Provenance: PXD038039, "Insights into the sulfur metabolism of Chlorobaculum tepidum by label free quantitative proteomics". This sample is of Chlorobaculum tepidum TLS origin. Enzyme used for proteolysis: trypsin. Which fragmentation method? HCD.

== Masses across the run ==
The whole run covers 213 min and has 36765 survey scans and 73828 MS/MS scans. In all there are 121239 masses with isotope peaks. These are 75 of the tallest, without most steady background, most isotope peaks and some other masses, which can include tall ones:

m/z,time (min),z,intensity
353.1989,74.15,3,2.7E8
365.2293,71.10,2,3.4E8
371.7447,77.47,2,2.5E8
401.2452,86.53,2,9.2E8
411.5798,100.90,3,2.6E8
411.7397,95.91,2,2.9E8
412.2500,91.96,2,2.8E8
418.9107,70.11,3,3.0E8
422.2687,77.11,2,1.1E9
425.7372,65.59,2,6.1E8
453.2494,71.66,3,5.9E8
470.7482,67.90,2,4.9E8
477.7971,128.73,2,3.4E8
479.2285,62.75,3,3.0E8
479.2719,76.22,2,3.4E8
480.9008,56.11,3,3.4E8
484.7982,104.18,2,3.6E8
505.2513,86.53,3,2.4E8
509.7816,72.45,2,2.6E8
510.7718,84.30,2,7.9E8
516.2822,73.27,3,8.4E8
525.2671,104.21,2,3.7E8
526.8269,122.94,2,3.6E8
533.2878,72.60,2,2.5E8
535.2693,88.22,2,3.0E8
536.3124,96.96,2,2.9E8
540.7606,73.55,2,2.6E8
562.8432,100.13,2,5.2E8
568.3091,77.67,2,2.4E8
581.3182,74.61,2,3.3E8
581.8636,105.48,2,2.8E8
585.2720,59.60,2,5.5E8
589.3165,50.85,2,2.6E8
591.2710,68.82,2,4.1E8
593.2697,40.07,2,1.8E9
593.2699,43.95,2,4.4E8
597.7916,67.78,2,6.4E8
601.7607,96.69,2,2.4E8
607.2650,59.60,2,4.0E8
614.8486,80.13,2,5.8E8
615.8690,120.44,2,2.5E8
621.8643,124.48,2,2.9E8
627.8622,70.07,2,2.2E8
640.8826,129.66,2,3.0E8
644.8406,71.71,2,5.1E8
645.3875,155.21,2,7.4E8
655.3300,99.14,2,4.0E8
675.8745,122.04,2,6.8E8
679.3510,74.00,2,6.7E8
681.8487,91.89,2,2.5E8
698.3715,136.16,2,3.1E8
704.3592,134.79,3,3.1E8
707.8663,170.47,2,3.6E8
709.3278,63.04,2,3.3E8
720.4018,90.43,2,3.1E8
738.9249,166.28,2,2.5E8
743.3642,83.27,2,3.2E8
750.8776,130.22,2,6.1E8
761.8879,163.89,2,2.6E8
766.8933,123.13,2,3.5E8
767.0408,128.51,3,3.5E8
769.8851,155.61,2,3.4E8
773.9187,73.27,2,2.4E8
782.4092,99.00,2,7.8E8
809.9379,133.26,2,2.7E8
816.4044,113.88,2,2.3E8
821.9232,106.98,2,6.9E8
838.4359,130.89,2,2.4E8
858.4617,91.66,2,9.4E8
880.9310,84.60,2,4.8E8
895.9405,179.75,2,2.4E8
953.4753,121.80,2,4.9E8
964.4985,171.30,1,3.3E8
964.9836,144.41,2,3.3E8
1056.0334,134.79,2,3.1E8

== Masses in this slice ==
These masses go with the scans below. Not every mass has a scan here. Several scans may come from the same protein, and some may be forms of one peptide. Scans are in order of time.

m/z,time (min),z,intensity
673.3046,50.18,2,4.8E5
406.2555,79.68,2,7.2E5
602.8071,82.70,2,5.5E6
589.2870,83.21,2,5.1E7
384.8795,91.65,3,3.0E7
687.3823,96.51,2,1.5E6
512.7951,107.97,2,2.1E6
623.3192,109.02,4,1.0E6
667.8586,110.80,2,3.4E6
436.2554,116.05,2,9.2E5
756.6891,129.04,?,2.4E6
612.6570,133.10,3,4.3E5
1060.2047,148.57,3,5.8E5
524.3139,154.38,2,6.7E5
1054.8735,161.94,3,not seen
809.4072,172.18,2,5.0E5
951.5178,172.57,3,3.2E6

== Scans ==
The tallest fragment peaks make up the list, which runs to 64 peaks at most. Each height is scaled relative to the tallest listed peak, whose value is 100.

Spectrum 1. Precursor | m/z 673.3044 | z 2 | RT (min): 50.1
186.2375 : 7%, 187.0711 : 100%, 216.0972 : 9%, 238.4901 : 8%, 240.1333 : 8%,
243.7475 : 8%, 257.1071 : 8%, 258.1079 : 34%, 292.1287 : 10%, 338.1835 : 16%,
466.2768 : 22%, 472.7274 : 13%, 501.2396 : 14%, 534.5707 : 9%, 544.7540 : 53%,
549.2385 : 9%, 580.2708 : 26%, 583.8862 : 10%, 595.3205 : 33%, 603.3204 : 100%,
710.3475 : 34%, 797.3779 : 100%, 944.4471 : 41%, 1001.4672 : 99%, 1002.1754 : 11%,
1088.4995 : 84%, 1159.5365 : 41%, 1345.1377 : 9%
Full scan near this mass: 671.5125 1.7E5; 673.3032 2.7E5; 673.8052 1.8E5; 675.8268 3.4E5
What each peak is: b2 (187.07), internal ASG (216.10), b3 (258.11), internal SGF (292.13), y2 (338.18), y3 (466.28), y7^2 (472.73), y8^2 (501.24), y9^2 (544.75), y10^2 (580.27), y4 (595.32), y5 (710.35), y6 (797.38), y7 (944.45), y8 (1001.47), y9 (1088.50), y10 (1159.54)
Rank 1: GEASGFSDEKYR, probability 0.99
Source protein: Alanine dehydrogenase (ald, Q8KEI3)

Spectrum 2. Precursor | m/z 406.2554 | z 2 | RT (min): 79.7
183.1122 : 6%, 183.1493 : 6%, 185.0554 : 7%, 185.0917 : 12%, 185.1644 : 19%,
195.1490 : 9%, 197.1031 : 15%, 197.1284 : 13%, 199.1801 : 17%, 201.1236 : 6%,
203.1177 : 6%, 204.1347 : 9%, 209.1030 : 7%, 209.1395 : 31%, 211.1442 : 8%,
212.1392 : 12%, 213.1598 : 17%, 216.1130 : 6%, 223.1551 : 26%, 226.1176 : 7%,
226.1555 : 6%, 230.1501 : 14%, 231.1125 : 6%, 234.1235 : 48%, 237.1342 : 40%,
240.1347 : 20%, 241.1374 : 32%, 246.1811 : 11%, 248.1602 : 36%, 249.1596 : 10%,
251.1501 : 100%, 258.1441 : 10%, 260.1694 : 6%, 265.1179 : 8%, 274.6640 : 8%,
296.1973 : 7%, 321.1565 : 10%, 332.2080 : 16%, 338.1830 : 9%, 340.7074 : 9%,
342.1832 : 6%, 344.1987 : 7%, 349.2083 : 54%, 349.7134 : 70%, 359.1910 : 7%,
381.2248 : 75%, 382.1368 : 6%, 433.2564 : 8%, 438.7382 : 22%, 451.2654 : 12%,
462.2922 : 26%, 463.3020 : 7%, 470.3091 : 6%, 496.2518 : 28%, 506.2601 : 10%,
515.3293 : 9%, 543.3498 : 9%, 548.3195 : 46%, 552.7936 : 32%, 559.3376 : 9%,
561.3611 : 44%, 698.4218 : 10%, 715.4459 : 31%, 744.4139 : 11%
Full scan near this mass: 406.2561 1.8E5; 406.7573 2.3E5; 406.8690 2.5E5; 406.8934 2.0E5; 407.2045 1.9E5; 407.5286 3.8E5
What each peak is: a2 (223.16), y2-H2O (230.15), y2 (248.16), b2 (251.15), b3-H2O (332.21), y6-H2O^2 (340.71), y3 (349.21), y6^2 (349.71), internal HVIT (451.27), y4 (462.29), b4 (463.30), y5-H2O (543.35), y5 (561.36), y6 (698.42)
Rank 1: LHVITTK, probability 0.98
Source protein: 1-deoxy-D-xylulose-5-phosphate synthase (dxs, Q8KFI9)

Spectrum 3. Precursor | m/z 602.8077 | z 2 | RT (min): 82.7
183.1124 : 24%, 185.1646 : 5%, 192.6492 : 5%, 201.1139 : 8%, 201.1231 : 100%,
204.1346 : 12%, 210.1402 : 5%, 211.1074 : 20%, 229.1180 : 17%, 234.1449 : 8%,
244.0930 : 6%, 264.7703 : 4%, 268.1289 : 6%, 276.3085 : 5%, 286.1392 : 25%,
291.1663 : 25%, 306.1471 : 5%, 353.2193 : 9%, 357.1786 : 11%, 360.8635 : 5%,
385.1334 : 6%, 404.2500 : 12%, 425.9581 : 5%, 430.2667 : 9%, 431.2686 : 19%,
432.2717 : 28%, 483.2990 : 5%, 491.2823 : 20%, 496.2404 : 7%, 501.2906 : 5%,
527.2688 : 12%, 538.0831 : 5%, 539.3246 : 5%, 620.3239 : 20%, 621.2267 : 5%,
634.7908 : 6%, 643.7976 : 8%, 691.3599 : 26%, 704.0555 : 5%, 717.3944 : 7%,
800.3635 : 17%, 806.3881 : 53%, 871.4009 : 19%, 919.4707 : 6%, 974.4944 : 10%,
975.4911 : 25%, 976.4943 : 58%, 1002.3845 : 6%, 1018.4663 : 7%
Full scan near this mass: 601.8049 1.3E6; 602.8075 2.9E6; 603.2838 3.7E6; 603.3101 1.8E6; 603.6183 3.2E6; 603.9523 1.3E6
What each peak is: a2 (201.12), y2 (204.13), b2-H2O (211.11), b2 (229.12), b3-H2O (268.13), b3 (286.14), y3 (291.17), y4 (404.25), y5 (491.28), b5-H2O (496.24), y6 (620.32), y7 (691.36), y8 (806.39), y9 (919.47), y10 (976.49)
Rank 1: EVGLDAESLSGK, probability 0.99
Source protein: 1-deoxy-D-xylulose-5-phosphate synthase (dxs, Q8KFI9)
Looks chimeric with: LDQFQASFAGSEAGHSR, 3+, precursor 603.28. Ions: b3 (357.18), y5 (527.27), y8 (800.36), y9 (871.40), y10 (1018.47)

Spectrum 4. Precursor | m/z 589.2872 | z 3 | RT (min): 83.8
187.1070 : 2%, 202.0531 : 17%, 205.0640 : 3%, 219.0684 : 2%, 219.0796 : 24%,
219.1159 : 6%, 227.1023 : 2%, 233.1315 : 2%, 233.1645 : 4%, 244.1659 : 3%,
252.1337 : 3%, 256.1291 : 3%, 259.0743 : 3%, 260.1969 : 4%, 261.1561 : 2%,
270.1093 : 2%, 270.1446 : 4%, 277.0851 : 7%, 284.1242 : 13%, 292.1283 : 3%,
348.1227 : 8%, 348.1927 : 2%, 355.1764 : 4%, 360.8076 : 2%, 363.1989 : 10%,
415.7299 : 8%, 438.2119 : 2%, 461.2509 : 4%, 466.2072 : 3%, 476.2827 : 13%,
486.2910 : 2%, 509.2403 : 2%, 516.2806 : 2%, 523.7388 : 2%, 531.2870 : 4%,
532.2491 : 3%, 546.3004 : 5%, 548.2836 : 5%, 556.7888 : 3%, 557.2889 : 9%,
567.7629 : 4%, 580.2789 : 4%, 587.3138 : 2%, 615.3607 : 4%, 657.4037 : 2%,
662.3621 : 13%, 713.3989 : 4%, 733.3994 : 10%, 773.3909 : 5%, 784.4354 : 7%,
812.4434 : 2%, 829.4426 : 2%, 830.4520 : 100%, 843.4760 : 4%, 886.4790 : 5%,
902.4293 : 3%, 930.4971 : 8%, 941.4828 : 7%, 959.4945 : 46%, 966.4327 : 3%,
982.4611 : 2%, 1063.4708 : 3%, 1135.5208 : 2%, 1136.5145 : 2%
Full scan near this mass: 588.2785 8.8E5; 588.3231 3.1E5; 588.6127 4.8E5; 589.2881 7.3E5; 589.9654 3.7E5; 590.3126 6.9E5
What each peak is: b10 (1063.47)
Rank 1: AANPSQYAM[Oxidation]IAISEGAR, probability 0.60
Source protein: Phosphofructokinase (pfk-2, Q8KFS2), if the peptide is right
Looks chimeric with: AM[Oxidation]EPAWITSR, 2+, precursor 589.29. Ions: b2 (219.08), b3 (348.12), y3 (363.20), y4 (476.28), y5 (662.36), y6 (733.40), y7 (830.45), y8 (959.49)

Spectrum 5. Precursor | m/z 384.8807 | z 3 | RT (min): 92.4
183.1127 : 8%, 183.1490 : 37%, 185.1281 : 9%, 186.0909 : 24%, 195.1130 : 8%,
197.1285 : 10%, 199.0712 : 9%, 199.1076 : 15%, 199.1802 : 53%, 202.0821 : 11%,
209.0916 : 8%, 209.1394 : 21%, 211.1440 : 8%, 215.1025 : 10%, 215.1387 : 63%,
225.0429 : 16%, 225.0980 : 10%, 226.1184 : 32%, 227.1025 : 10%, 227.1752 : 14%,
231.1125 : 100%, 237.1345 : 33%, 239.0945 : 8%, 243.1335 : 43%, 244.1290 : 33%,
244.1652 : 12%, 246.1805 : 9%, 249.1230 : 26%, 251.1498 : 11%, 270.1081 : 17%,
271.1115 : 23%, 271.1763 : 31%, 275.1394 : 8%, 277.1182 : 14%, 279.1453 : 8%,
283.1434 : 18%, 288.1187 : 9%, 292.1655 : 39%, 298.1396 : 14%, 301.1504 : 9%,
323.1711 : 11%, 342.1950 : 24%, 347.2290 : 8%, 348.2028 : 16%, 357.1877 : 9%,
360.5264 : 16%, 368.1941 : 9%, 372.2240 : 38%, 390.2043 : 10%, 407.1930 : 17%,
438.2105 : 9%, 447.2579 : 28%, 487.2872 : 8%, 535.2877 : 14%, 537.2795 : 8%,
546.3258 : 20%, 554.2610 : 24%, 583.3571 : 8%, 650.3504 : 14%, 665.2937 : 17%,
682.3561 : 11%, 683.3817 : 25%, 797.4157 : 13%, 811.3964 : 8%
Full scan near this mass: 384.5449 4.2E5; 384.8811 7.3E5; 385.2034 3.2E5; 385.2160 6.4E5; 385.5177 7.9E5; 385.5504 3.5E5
What each peak is: a2 (199.18), b2 (227.18), y2 (244.17), y6-H2O^2 (390.20), y4 (487.29), y5 (650.35), y6 (797.42)
Rank 1: ILEFYKDKP, probability 0.85
Source protein: 1-deoxy-D-xylulose-5-phosphate synthase (dxs, Q8KFI9)

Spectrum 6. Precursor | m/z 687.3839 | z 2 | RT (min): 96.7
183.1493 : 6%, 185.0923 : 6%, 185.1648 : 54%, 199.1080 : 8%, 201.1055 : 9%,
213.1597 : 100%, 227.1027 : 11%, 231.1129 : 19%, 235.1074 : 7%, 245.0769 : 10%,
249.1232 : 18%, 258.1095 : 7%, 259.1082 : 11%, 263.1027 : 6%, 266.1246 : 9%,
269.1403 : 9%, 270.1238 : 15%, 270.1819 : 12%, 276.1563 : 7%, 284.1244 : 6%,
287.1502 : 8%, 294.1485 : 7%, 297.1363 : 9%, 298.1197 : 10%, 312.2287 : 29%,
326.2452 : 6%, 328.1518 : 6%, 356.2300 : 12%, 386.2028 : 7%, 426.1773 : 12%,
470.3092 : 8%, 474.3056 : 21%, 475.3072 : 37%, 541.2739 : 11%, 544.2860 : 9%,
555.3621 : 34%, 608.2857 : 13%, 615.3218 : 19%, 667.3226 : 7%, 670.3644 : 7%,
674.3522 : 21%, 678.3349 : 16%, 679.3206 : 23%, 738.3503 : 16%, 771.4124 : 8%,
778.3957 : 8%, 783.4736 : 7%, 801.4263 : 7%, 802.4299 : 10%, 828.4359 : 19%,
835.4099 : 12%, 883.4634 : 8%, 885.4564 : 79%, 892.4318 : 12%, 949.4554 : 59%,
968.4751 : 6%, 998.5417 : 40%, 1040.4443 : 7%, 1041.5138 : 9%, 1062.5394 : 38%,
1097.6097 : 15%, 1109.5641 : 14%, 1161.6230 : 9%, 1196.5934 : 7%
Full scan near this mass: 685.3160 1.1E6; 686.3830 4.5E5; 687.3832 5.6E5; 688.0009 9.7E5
What each peak is: a2 (185.16), b2 (213.16), internal VLG (270.18), b3 (312.23), internal LVL (326.25), y6-CH4SO (544.29), y6 (608.29), y7-CH4SO (615.32), y7 (679.32), y9-CH4SO (771.41), y8 (778.40), y10-CH4SO (828.44), y9 (835.41), y11-CH4SO (885.46), y10 (892.43), y11 (949.46), y12-CH4SO (998.54), y12 (1062.54), y13-CH4SO (1097.61)
Rank 1: VLVLGGGVAGM[Oxidation]SAAR, probability 0.99
Source protein: Alanine dehydrogenase (ald, Q8KEI3)

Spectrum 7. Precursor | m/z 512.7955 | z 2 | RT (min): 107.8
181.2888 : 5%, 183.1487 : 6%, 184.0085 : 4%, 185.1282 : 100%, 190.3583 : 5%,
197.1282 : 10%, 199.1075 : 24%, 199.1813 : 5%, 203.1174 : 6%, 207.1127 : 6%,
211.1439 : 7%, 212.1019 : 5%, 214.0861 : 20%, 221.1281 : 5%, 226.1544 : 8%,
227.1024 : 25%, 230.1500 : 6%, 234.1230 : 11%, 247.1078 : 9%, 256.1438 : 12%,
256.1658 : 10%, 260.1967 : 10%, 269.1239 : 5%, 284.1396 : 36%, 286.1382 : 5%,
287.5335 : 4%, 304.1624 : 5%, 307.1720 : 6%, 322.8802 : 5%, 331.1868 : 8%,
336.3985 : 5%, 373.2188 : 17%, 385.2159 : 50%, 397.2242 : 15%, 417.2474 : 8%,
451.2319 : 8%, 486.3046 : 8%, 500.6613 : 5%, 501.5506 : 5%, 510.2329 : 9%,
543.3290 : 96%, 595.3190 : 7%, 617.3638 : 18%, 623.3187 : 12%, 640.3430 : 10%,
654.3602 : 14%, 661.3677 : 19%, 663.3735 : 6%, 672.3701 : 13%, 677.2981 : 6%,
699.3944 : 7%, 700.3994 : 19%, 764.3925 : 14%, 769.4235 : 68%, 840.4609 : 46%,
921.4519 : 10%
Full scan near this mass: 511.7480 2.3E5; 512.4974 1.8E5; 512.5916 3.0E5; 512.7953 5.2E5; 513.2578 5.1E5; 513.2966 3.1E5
What each peak is: b2 (185.13), internal PE-CO (199.11), internal PE (227.10), internal PW-CO (256.14), b3 (256.17), y2 (260.20), internal PW (284.14), y6^2 (385.22), internal PWI (397.22), internal PEPW (510.23), y4 (543.33), internal PEPWI (623.32), y5-H2O (654.36), y5 (672.37), y6 (769.42), y7 (840.46)
Rank 1: ALAPEPWIK, probability 0.99
Source protein: FtsQ protein, putative (CT0032, Q8KGD6)

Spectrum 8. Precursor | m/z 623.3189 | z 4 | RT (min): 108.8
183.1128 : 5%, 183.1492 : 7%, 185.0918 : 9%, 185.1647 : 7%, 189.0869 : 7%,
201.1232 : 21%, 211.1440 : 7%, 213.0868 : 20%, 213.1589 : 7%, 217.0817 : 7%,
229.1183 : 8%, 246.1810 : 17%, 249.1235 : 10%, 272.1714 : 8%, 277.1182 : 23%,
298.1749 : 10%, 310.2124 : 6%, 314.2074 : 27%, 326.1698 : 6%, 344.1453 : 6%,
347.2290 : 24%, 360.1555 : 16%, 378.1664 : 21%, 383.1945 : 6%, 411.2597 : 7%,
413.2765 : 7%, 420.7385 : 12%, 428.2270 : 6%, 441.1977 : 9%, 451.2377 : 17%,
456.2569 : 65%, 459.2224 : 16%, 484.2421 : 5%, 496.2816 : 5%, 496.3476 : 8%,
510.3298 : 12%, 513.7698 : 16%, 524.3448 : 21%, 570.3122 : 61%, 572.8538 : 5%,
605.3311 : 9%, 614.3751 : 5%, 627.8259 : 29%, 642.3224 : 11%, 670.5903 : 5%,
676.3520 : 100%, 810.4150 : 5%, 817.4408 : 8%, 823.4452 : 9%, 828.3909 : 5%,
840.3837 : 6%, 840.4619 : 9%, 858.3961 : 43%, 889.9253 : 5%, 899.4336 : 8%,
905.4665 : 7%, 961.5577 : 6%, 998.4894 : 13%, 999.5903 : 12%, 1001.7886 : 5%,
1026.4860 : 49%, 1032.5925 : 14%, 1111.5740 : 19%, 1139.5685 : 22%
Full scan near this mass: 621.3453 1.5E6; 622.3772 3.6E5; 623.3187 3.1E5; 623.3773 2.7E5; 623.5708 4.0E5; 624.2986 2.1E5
What each peak is: internal LP-CO (183.15), internal DP-CO (185.09), a2 (189.09), internal DL-CO (201.12), internal LP (211.14), internal DP (213.09), b2 (217.08), internal DL (229.12), y2 (272.17), internal LPD (326.17), internal DLD (344.15), y7^2 (420.74), b4-H2O (441.20), y12^3 (451.24), y8^2 (456.26), y9^2 (513.77), y10^2 (570.31), y5 (614.38), y11^2 (627.83), y12^2 (676.35), y7-NH3 (823.45), b7-H2O (840.38), y7 (840.46), b7 (858.40), a9 (998.49), b9 (1026.49), a10 (1111.57), b10 (1139.57)
Rank 1: SEELRQDPALPDLDAPESVRPR, probability 0.99
Source protein: FtsQ protein, putative (CT0032, Q8KGD6)

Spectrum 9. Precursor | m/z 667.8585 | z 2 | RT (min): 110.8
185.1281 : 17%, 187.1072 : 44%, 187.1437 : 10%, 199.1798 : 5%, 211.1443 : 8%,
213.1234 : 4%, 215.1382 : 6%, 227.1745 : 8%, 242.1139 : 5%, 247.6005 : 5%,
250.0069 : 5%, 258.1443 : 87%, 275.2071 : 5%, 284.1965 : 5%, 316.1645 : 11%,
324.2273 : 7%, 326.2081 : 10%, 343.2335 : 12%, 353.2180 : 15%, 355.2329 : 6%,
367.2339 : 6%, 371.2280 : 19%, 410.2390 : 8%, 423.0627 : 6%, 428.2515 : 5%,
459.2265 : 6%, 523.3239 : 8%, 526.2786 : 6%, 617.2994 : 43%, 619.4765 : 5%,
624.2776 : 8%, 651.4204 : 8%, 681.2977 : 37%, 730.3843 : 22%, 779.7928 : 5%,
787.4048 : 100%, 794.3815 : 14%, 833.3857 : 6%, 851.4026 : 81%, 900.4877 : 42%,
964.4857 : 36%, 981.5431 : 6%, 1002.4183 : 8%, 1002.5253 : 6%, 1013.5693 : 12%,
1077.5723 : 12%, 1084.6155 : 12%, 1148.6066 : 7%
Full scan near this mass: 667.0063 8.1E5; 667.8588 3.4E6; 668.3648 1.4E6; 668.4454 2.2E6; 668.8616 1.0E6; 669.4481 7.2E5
What each peak is: internal AL (185.13), b2 (187.11), internal LL-CO (199.18), internal LL (227.17), b3 (258.14), internal VAL (284.20), a4 (343.23), b4-H2O (353.22), internal ALLG (355.23), b4 (371.23), y4-CH4SO (459.23), b6-H2O (523.32), y6-CH4SO (617.30), y5 (624.28), y6 (681.30), y7-CH4SO (730.38), y8-CH4SO (787.40), y7 (794.38), y8-H2O (833.39), y8 (851.40), y9-CH4SO (900.49), y9 (964.49), y10-CH4SO (1013.57), y10 (1077.57), y11-CH4SO (1084.62), y11 (1148.61)
Rank 1: SVALLGIGTM[Oxidation]SNR, probability 0.99
Source protein: 1-deoxy-D-xylulose-5-phosphate synthase (dxs, Q8KFI9)

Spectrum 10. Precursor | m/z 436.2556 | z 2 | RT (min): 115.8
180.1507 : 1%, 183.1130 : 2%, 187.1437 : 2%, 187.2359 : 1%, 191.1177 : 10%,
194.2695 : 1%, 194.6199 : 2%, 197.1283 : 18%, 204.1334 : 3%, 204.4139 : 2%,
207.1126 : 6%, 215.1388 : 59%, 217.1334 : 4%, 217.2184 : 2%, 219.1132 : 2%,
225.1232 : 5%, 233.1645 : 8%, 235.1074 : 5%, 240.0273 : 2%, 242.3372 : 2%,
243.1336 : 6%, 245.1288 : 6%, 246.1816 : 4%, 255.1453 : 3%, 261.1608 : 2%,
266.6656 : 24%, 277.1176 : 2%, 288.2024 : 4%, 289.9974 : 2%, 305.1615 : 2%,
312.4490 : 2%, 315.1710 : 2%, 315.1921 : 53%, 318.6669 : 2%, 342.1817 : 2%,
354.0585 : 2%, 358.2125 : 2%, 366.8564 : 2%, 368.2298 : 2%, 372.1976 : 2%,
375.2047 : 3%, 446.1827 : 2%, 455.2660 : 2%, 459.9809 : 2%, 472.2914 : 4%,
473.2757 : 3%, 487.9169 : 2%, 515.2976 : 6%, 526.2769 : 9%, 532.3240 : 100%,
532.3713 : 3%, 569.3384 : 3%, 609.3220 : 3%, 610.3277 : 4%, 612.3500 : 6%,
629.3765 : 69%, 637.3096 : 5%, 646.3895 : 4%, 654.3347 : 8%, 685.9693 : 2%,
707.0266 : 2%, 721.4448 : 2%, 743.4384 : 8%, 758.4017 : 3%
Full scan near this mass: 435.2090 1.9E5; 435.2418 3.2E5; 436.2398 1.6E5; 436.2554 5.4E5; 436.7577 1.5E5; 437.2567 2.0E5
What each peak is: none made
Rank 1: unassigned

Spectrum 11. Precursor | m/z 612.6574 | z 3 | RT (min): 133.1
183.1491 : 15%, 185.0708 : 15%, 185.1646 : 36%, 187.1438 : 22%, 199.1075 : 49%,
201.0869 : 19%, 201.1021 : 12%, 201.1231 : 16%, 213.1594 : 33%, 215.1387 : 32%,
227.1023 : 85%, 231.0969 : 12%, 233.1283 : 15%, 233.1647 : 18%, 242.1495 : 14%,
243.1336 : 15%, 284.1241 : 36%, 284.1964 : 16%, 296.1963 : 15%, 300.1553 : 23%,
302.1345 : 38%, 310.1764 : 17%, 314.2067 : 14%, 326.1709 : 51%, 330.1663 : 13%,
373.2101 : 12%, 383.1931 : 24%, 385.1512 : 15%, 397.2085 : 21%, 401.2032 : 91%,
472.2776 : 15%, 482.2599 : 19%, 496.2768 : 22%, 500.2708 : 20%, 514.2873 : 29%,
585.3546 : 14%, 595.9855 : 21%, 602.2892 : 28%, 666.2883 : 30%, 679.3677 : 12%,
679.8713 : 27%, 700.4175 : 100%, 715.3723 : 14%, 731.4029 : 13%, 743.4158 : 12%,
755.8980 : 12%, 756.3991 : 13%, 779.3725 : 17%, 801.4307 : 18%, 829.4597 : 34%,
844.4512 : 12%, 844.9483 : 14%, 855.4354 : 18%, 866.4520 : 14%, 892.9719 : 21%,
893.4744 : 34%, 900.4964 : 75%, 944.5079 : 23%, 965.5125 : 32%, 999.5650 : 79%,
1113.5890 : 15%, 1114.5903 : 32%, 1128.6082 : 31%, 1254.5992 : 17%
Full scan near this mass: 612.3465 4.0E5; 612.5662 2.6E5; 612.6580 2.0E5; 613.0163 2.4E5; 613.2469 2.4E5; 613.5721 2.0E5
What each peak is: a2 (233.16), y6-CH4SO (602.29), y6 (666.29), y7-CH4SO (715.37), y7 (779.37), y15^2 (844.95), b8 (944.51)
Rank 1: FLKPLDTEIIDM[Oxidation]AASR, probability 0.90
Source protein: 1-deoxy-D-xylulose-5-phosphate synthase (dxs, Q8KFI9)

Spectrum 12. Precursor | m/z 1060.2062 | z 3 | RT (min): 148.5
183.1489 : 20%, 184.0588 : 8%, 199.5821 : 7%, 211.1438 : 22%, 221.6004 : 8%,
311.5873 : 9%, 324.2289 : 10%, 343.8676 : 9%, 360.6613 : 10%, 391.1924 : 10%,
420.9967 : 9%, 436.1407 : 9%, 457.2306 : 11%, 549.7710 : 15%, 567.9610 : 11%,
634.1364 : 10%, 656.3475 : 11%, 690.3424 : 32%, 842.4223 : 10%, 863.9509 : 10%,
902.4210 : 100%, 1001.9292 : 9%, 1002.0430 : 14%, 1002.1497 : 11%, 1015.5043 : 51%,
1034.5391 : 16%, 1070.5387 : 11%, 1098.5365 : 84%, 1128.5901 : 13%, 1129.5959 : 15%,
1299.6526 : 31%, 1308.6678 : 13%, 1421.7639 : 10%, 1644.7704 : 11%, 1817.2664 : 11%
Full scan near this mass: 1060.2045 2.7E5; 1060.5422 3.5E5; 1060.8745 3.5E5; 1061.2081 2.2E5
What each peak is: internal PL-CO (183.15), internal PL (211.14), internal PLI (324.23), y3 (391.19), b9^2 (457.23), b11^2 (549.77), y6 (690.34), b8 (842.42), y8 (902.42), y9 (1015.50), b11-CH4SO (1034.54), a11 (1070.54), b11 (1098.54), y10 (1128.59), y10 iso1 (1129.60), y12 (1299.65), b13 (1308.67), b14 (1421.76), y15 (1644.77)
Rank 1: RPAALM[Oxidation]ADAGQPLIIDTEGNLLPDEAVSER, probability 0.90
Source protein: FtsQ protein, putative (CT0032, Q8KGD6)

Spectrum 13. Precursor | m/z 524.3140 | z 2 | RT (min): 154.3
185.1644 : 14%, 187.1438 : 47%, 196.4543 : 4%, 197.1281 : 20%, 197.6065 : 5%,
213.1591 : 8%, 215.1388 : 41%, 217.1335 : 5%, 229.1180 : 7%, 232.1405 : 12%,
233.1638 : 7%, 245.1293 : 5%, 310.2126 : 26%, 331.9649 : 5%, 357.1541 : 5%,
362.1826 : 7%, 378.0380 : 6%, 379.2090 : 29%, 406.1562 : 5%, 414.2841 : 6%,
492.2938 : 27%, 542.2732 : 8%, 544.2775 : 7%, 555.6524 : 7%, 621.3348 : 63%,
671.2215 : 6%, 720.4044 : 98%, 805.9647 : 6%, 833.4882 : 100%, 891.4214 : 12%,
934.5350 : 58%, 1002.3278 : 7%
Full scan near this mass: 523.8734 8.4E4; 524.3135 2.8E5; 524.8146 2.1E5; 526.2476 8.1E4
What each peak is: internal IV-CO (185.16), a2 (187.14), b2-H2O (197.13), internal IV (213.16), b2 (215.14), internal VE (229.12), y2 (232.14), b3-H2O (310.21), y3-NH3 (362.18), y3 (379.21), y4 (492.29), y5 (621.33), y6 (720.40), y7 (833.49), y8 (934.54)
Rank 1: ITIVELFGR, probability 0.99
Source protein: Phosphofructokinase (pfk-2, Q8KFS2)

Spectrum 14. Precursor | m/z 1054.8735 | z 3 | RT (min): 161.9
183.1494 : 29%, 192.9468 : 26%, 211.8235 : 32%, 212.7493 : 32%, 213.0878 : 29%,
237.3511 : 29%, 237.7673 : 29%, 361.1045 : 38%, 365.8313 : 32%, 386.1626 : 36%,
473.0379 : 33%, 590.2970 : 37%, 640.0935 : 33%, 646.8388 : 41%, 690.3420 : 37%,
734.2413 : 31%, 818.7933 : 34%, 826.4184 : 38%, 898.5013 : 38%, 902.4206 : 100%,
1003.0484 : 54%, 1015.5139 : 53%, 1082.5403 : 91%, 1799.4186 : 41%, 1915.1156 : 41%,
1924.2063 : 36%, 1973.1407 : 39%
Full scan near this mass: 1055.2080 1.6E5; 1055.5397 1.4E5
Relative to scan 12, this peptide measures about 16.00 Da lighter. Recurring here: that scan's y6, y8 and y9. Shifted by that mass: that scan's b8 to 826.42, b11 to 1082.54.
What each peak is: b12^2 (590.30), b13^2 (646.84), y6 (690.34), b8 (826.42), y8 (902.42), y9 (1015.51), b11 (1082.54)
Rank 1: RPAALMADAGQPLIIDTEGNLLPDEAVSER, probability 0.60
Source protein: FtsQ protein, putative (CT0032, Q8KGD6), if the peptide is right

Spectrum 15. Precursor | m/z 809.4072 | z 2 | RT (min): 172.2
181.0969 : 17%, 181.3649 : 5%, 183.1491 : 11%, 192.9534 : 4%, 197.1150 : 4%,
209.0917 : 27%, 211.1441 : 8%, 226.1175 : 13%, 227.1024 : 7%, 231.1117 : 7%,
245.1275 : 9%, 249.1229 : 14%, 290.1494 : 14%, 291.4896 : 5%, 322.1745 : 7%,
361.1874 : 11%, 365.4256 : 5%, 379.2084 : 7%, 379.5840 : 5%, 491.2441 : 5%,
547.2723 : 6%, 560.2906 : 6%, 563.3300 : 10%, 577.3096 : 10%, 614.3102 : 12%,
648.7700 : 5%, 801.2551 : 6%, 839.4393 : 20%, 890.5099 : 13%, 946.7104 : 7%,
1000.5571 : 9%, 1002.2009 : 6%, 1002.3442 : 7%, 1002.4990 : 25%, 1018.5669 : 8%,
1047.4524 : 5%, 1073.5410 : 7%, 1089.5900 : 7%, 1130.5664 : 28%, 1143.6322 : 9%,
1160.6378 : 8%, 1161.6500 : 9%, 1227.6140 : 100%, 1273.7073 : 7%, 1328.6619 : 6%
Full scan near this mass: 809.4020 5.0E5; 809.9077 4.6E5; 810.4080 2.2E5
What each peak is: internal PGA (226.12), internal FT-H2O (231.11), internal FT (249.12), b3 (290.15), y3 (379.21), y5 (563.33), y11^2 (614.31), y7 (839.44), y8 (1002.50), y9 (1073.54), y10 (1130.57), y11 (1227.61), y12 (1328.66)
Rank 1: AAFTPGAYFEALGFR, probability 0.99
Source protein: 1-deoxy-D-xylulose-5-phosphate synthase (dxs, Q8KFI9)

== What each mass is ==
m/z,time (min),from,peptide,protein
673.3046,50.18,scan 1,GEASGFSDEKYR,ald
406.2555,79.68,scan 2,LHVITTK,dxs
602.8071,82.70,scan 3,EVGLDAESLSGK,dxs
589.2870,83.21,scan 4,AANPSQYAM[Oxidation]IAISEGAR (uncertain),"pfk-2, if the peptide is right"
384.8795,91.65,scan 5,ILEFYKDKP,dxs
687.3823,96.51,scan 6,VLVLGGGVAGM[Oxidation]SAAR,ald
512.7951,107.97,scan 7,ALAPEPWIK,"FtsQ protein, putative (Q8KGD6)"
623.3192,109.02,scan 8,SEELRQDPALPDLDAPESVRPR,"FtsQ protein, putative (Q8KGD6)"
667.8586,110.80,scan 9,SVALLGIGTM[Oxidation]SNR,dxs
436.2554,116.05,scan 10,not assigned,-
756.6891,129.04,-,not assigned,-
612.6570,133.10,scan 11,FLKPLDTEIIDM[Oxidation]AASR,dxs
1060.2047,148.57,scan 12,RPAALM[Oxidation]ADAGQPLIIDTEGNLLPDEAVSER,"FtsQ protein, putative (Q8KGD6)"
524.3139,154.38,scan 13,ITIVELFGR,pfk-2
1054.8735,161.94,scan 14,RPAALMADAGQPLIIDTEGNLLPDEAVSER (uncertain),"FtsQ protein, putative (Q8KGD6), if the peptide is right"
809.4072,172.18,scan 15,AAFTPGAYFEALGFR,dxs
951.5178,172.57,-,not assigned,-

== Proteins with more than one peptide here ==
- Scans 1 and 6: 2 peptides of Alanine dehydrogenase (ald, Q8KEI3). These scans cover residues 53-64 and 182-196 of its 380 residues.
- Scans 2, 3, 5, 9, 11 and 15: 6 peptides of 1-deoxy-D-xylulose-5-phosphate synthase (dxs, Q8KFI9). These scans cover residues 238-252, 281-287, 512-524, 546-561 and 615-635 of its 635 residues.
- Scans 7, 8 and 12: 3 peptides of FtsQ protein, putative (CT0032, Q8KGD6). These scans cover residues 10-31, 111-119 and 139-168 of its 312 residues. Scan 14 may belong here too.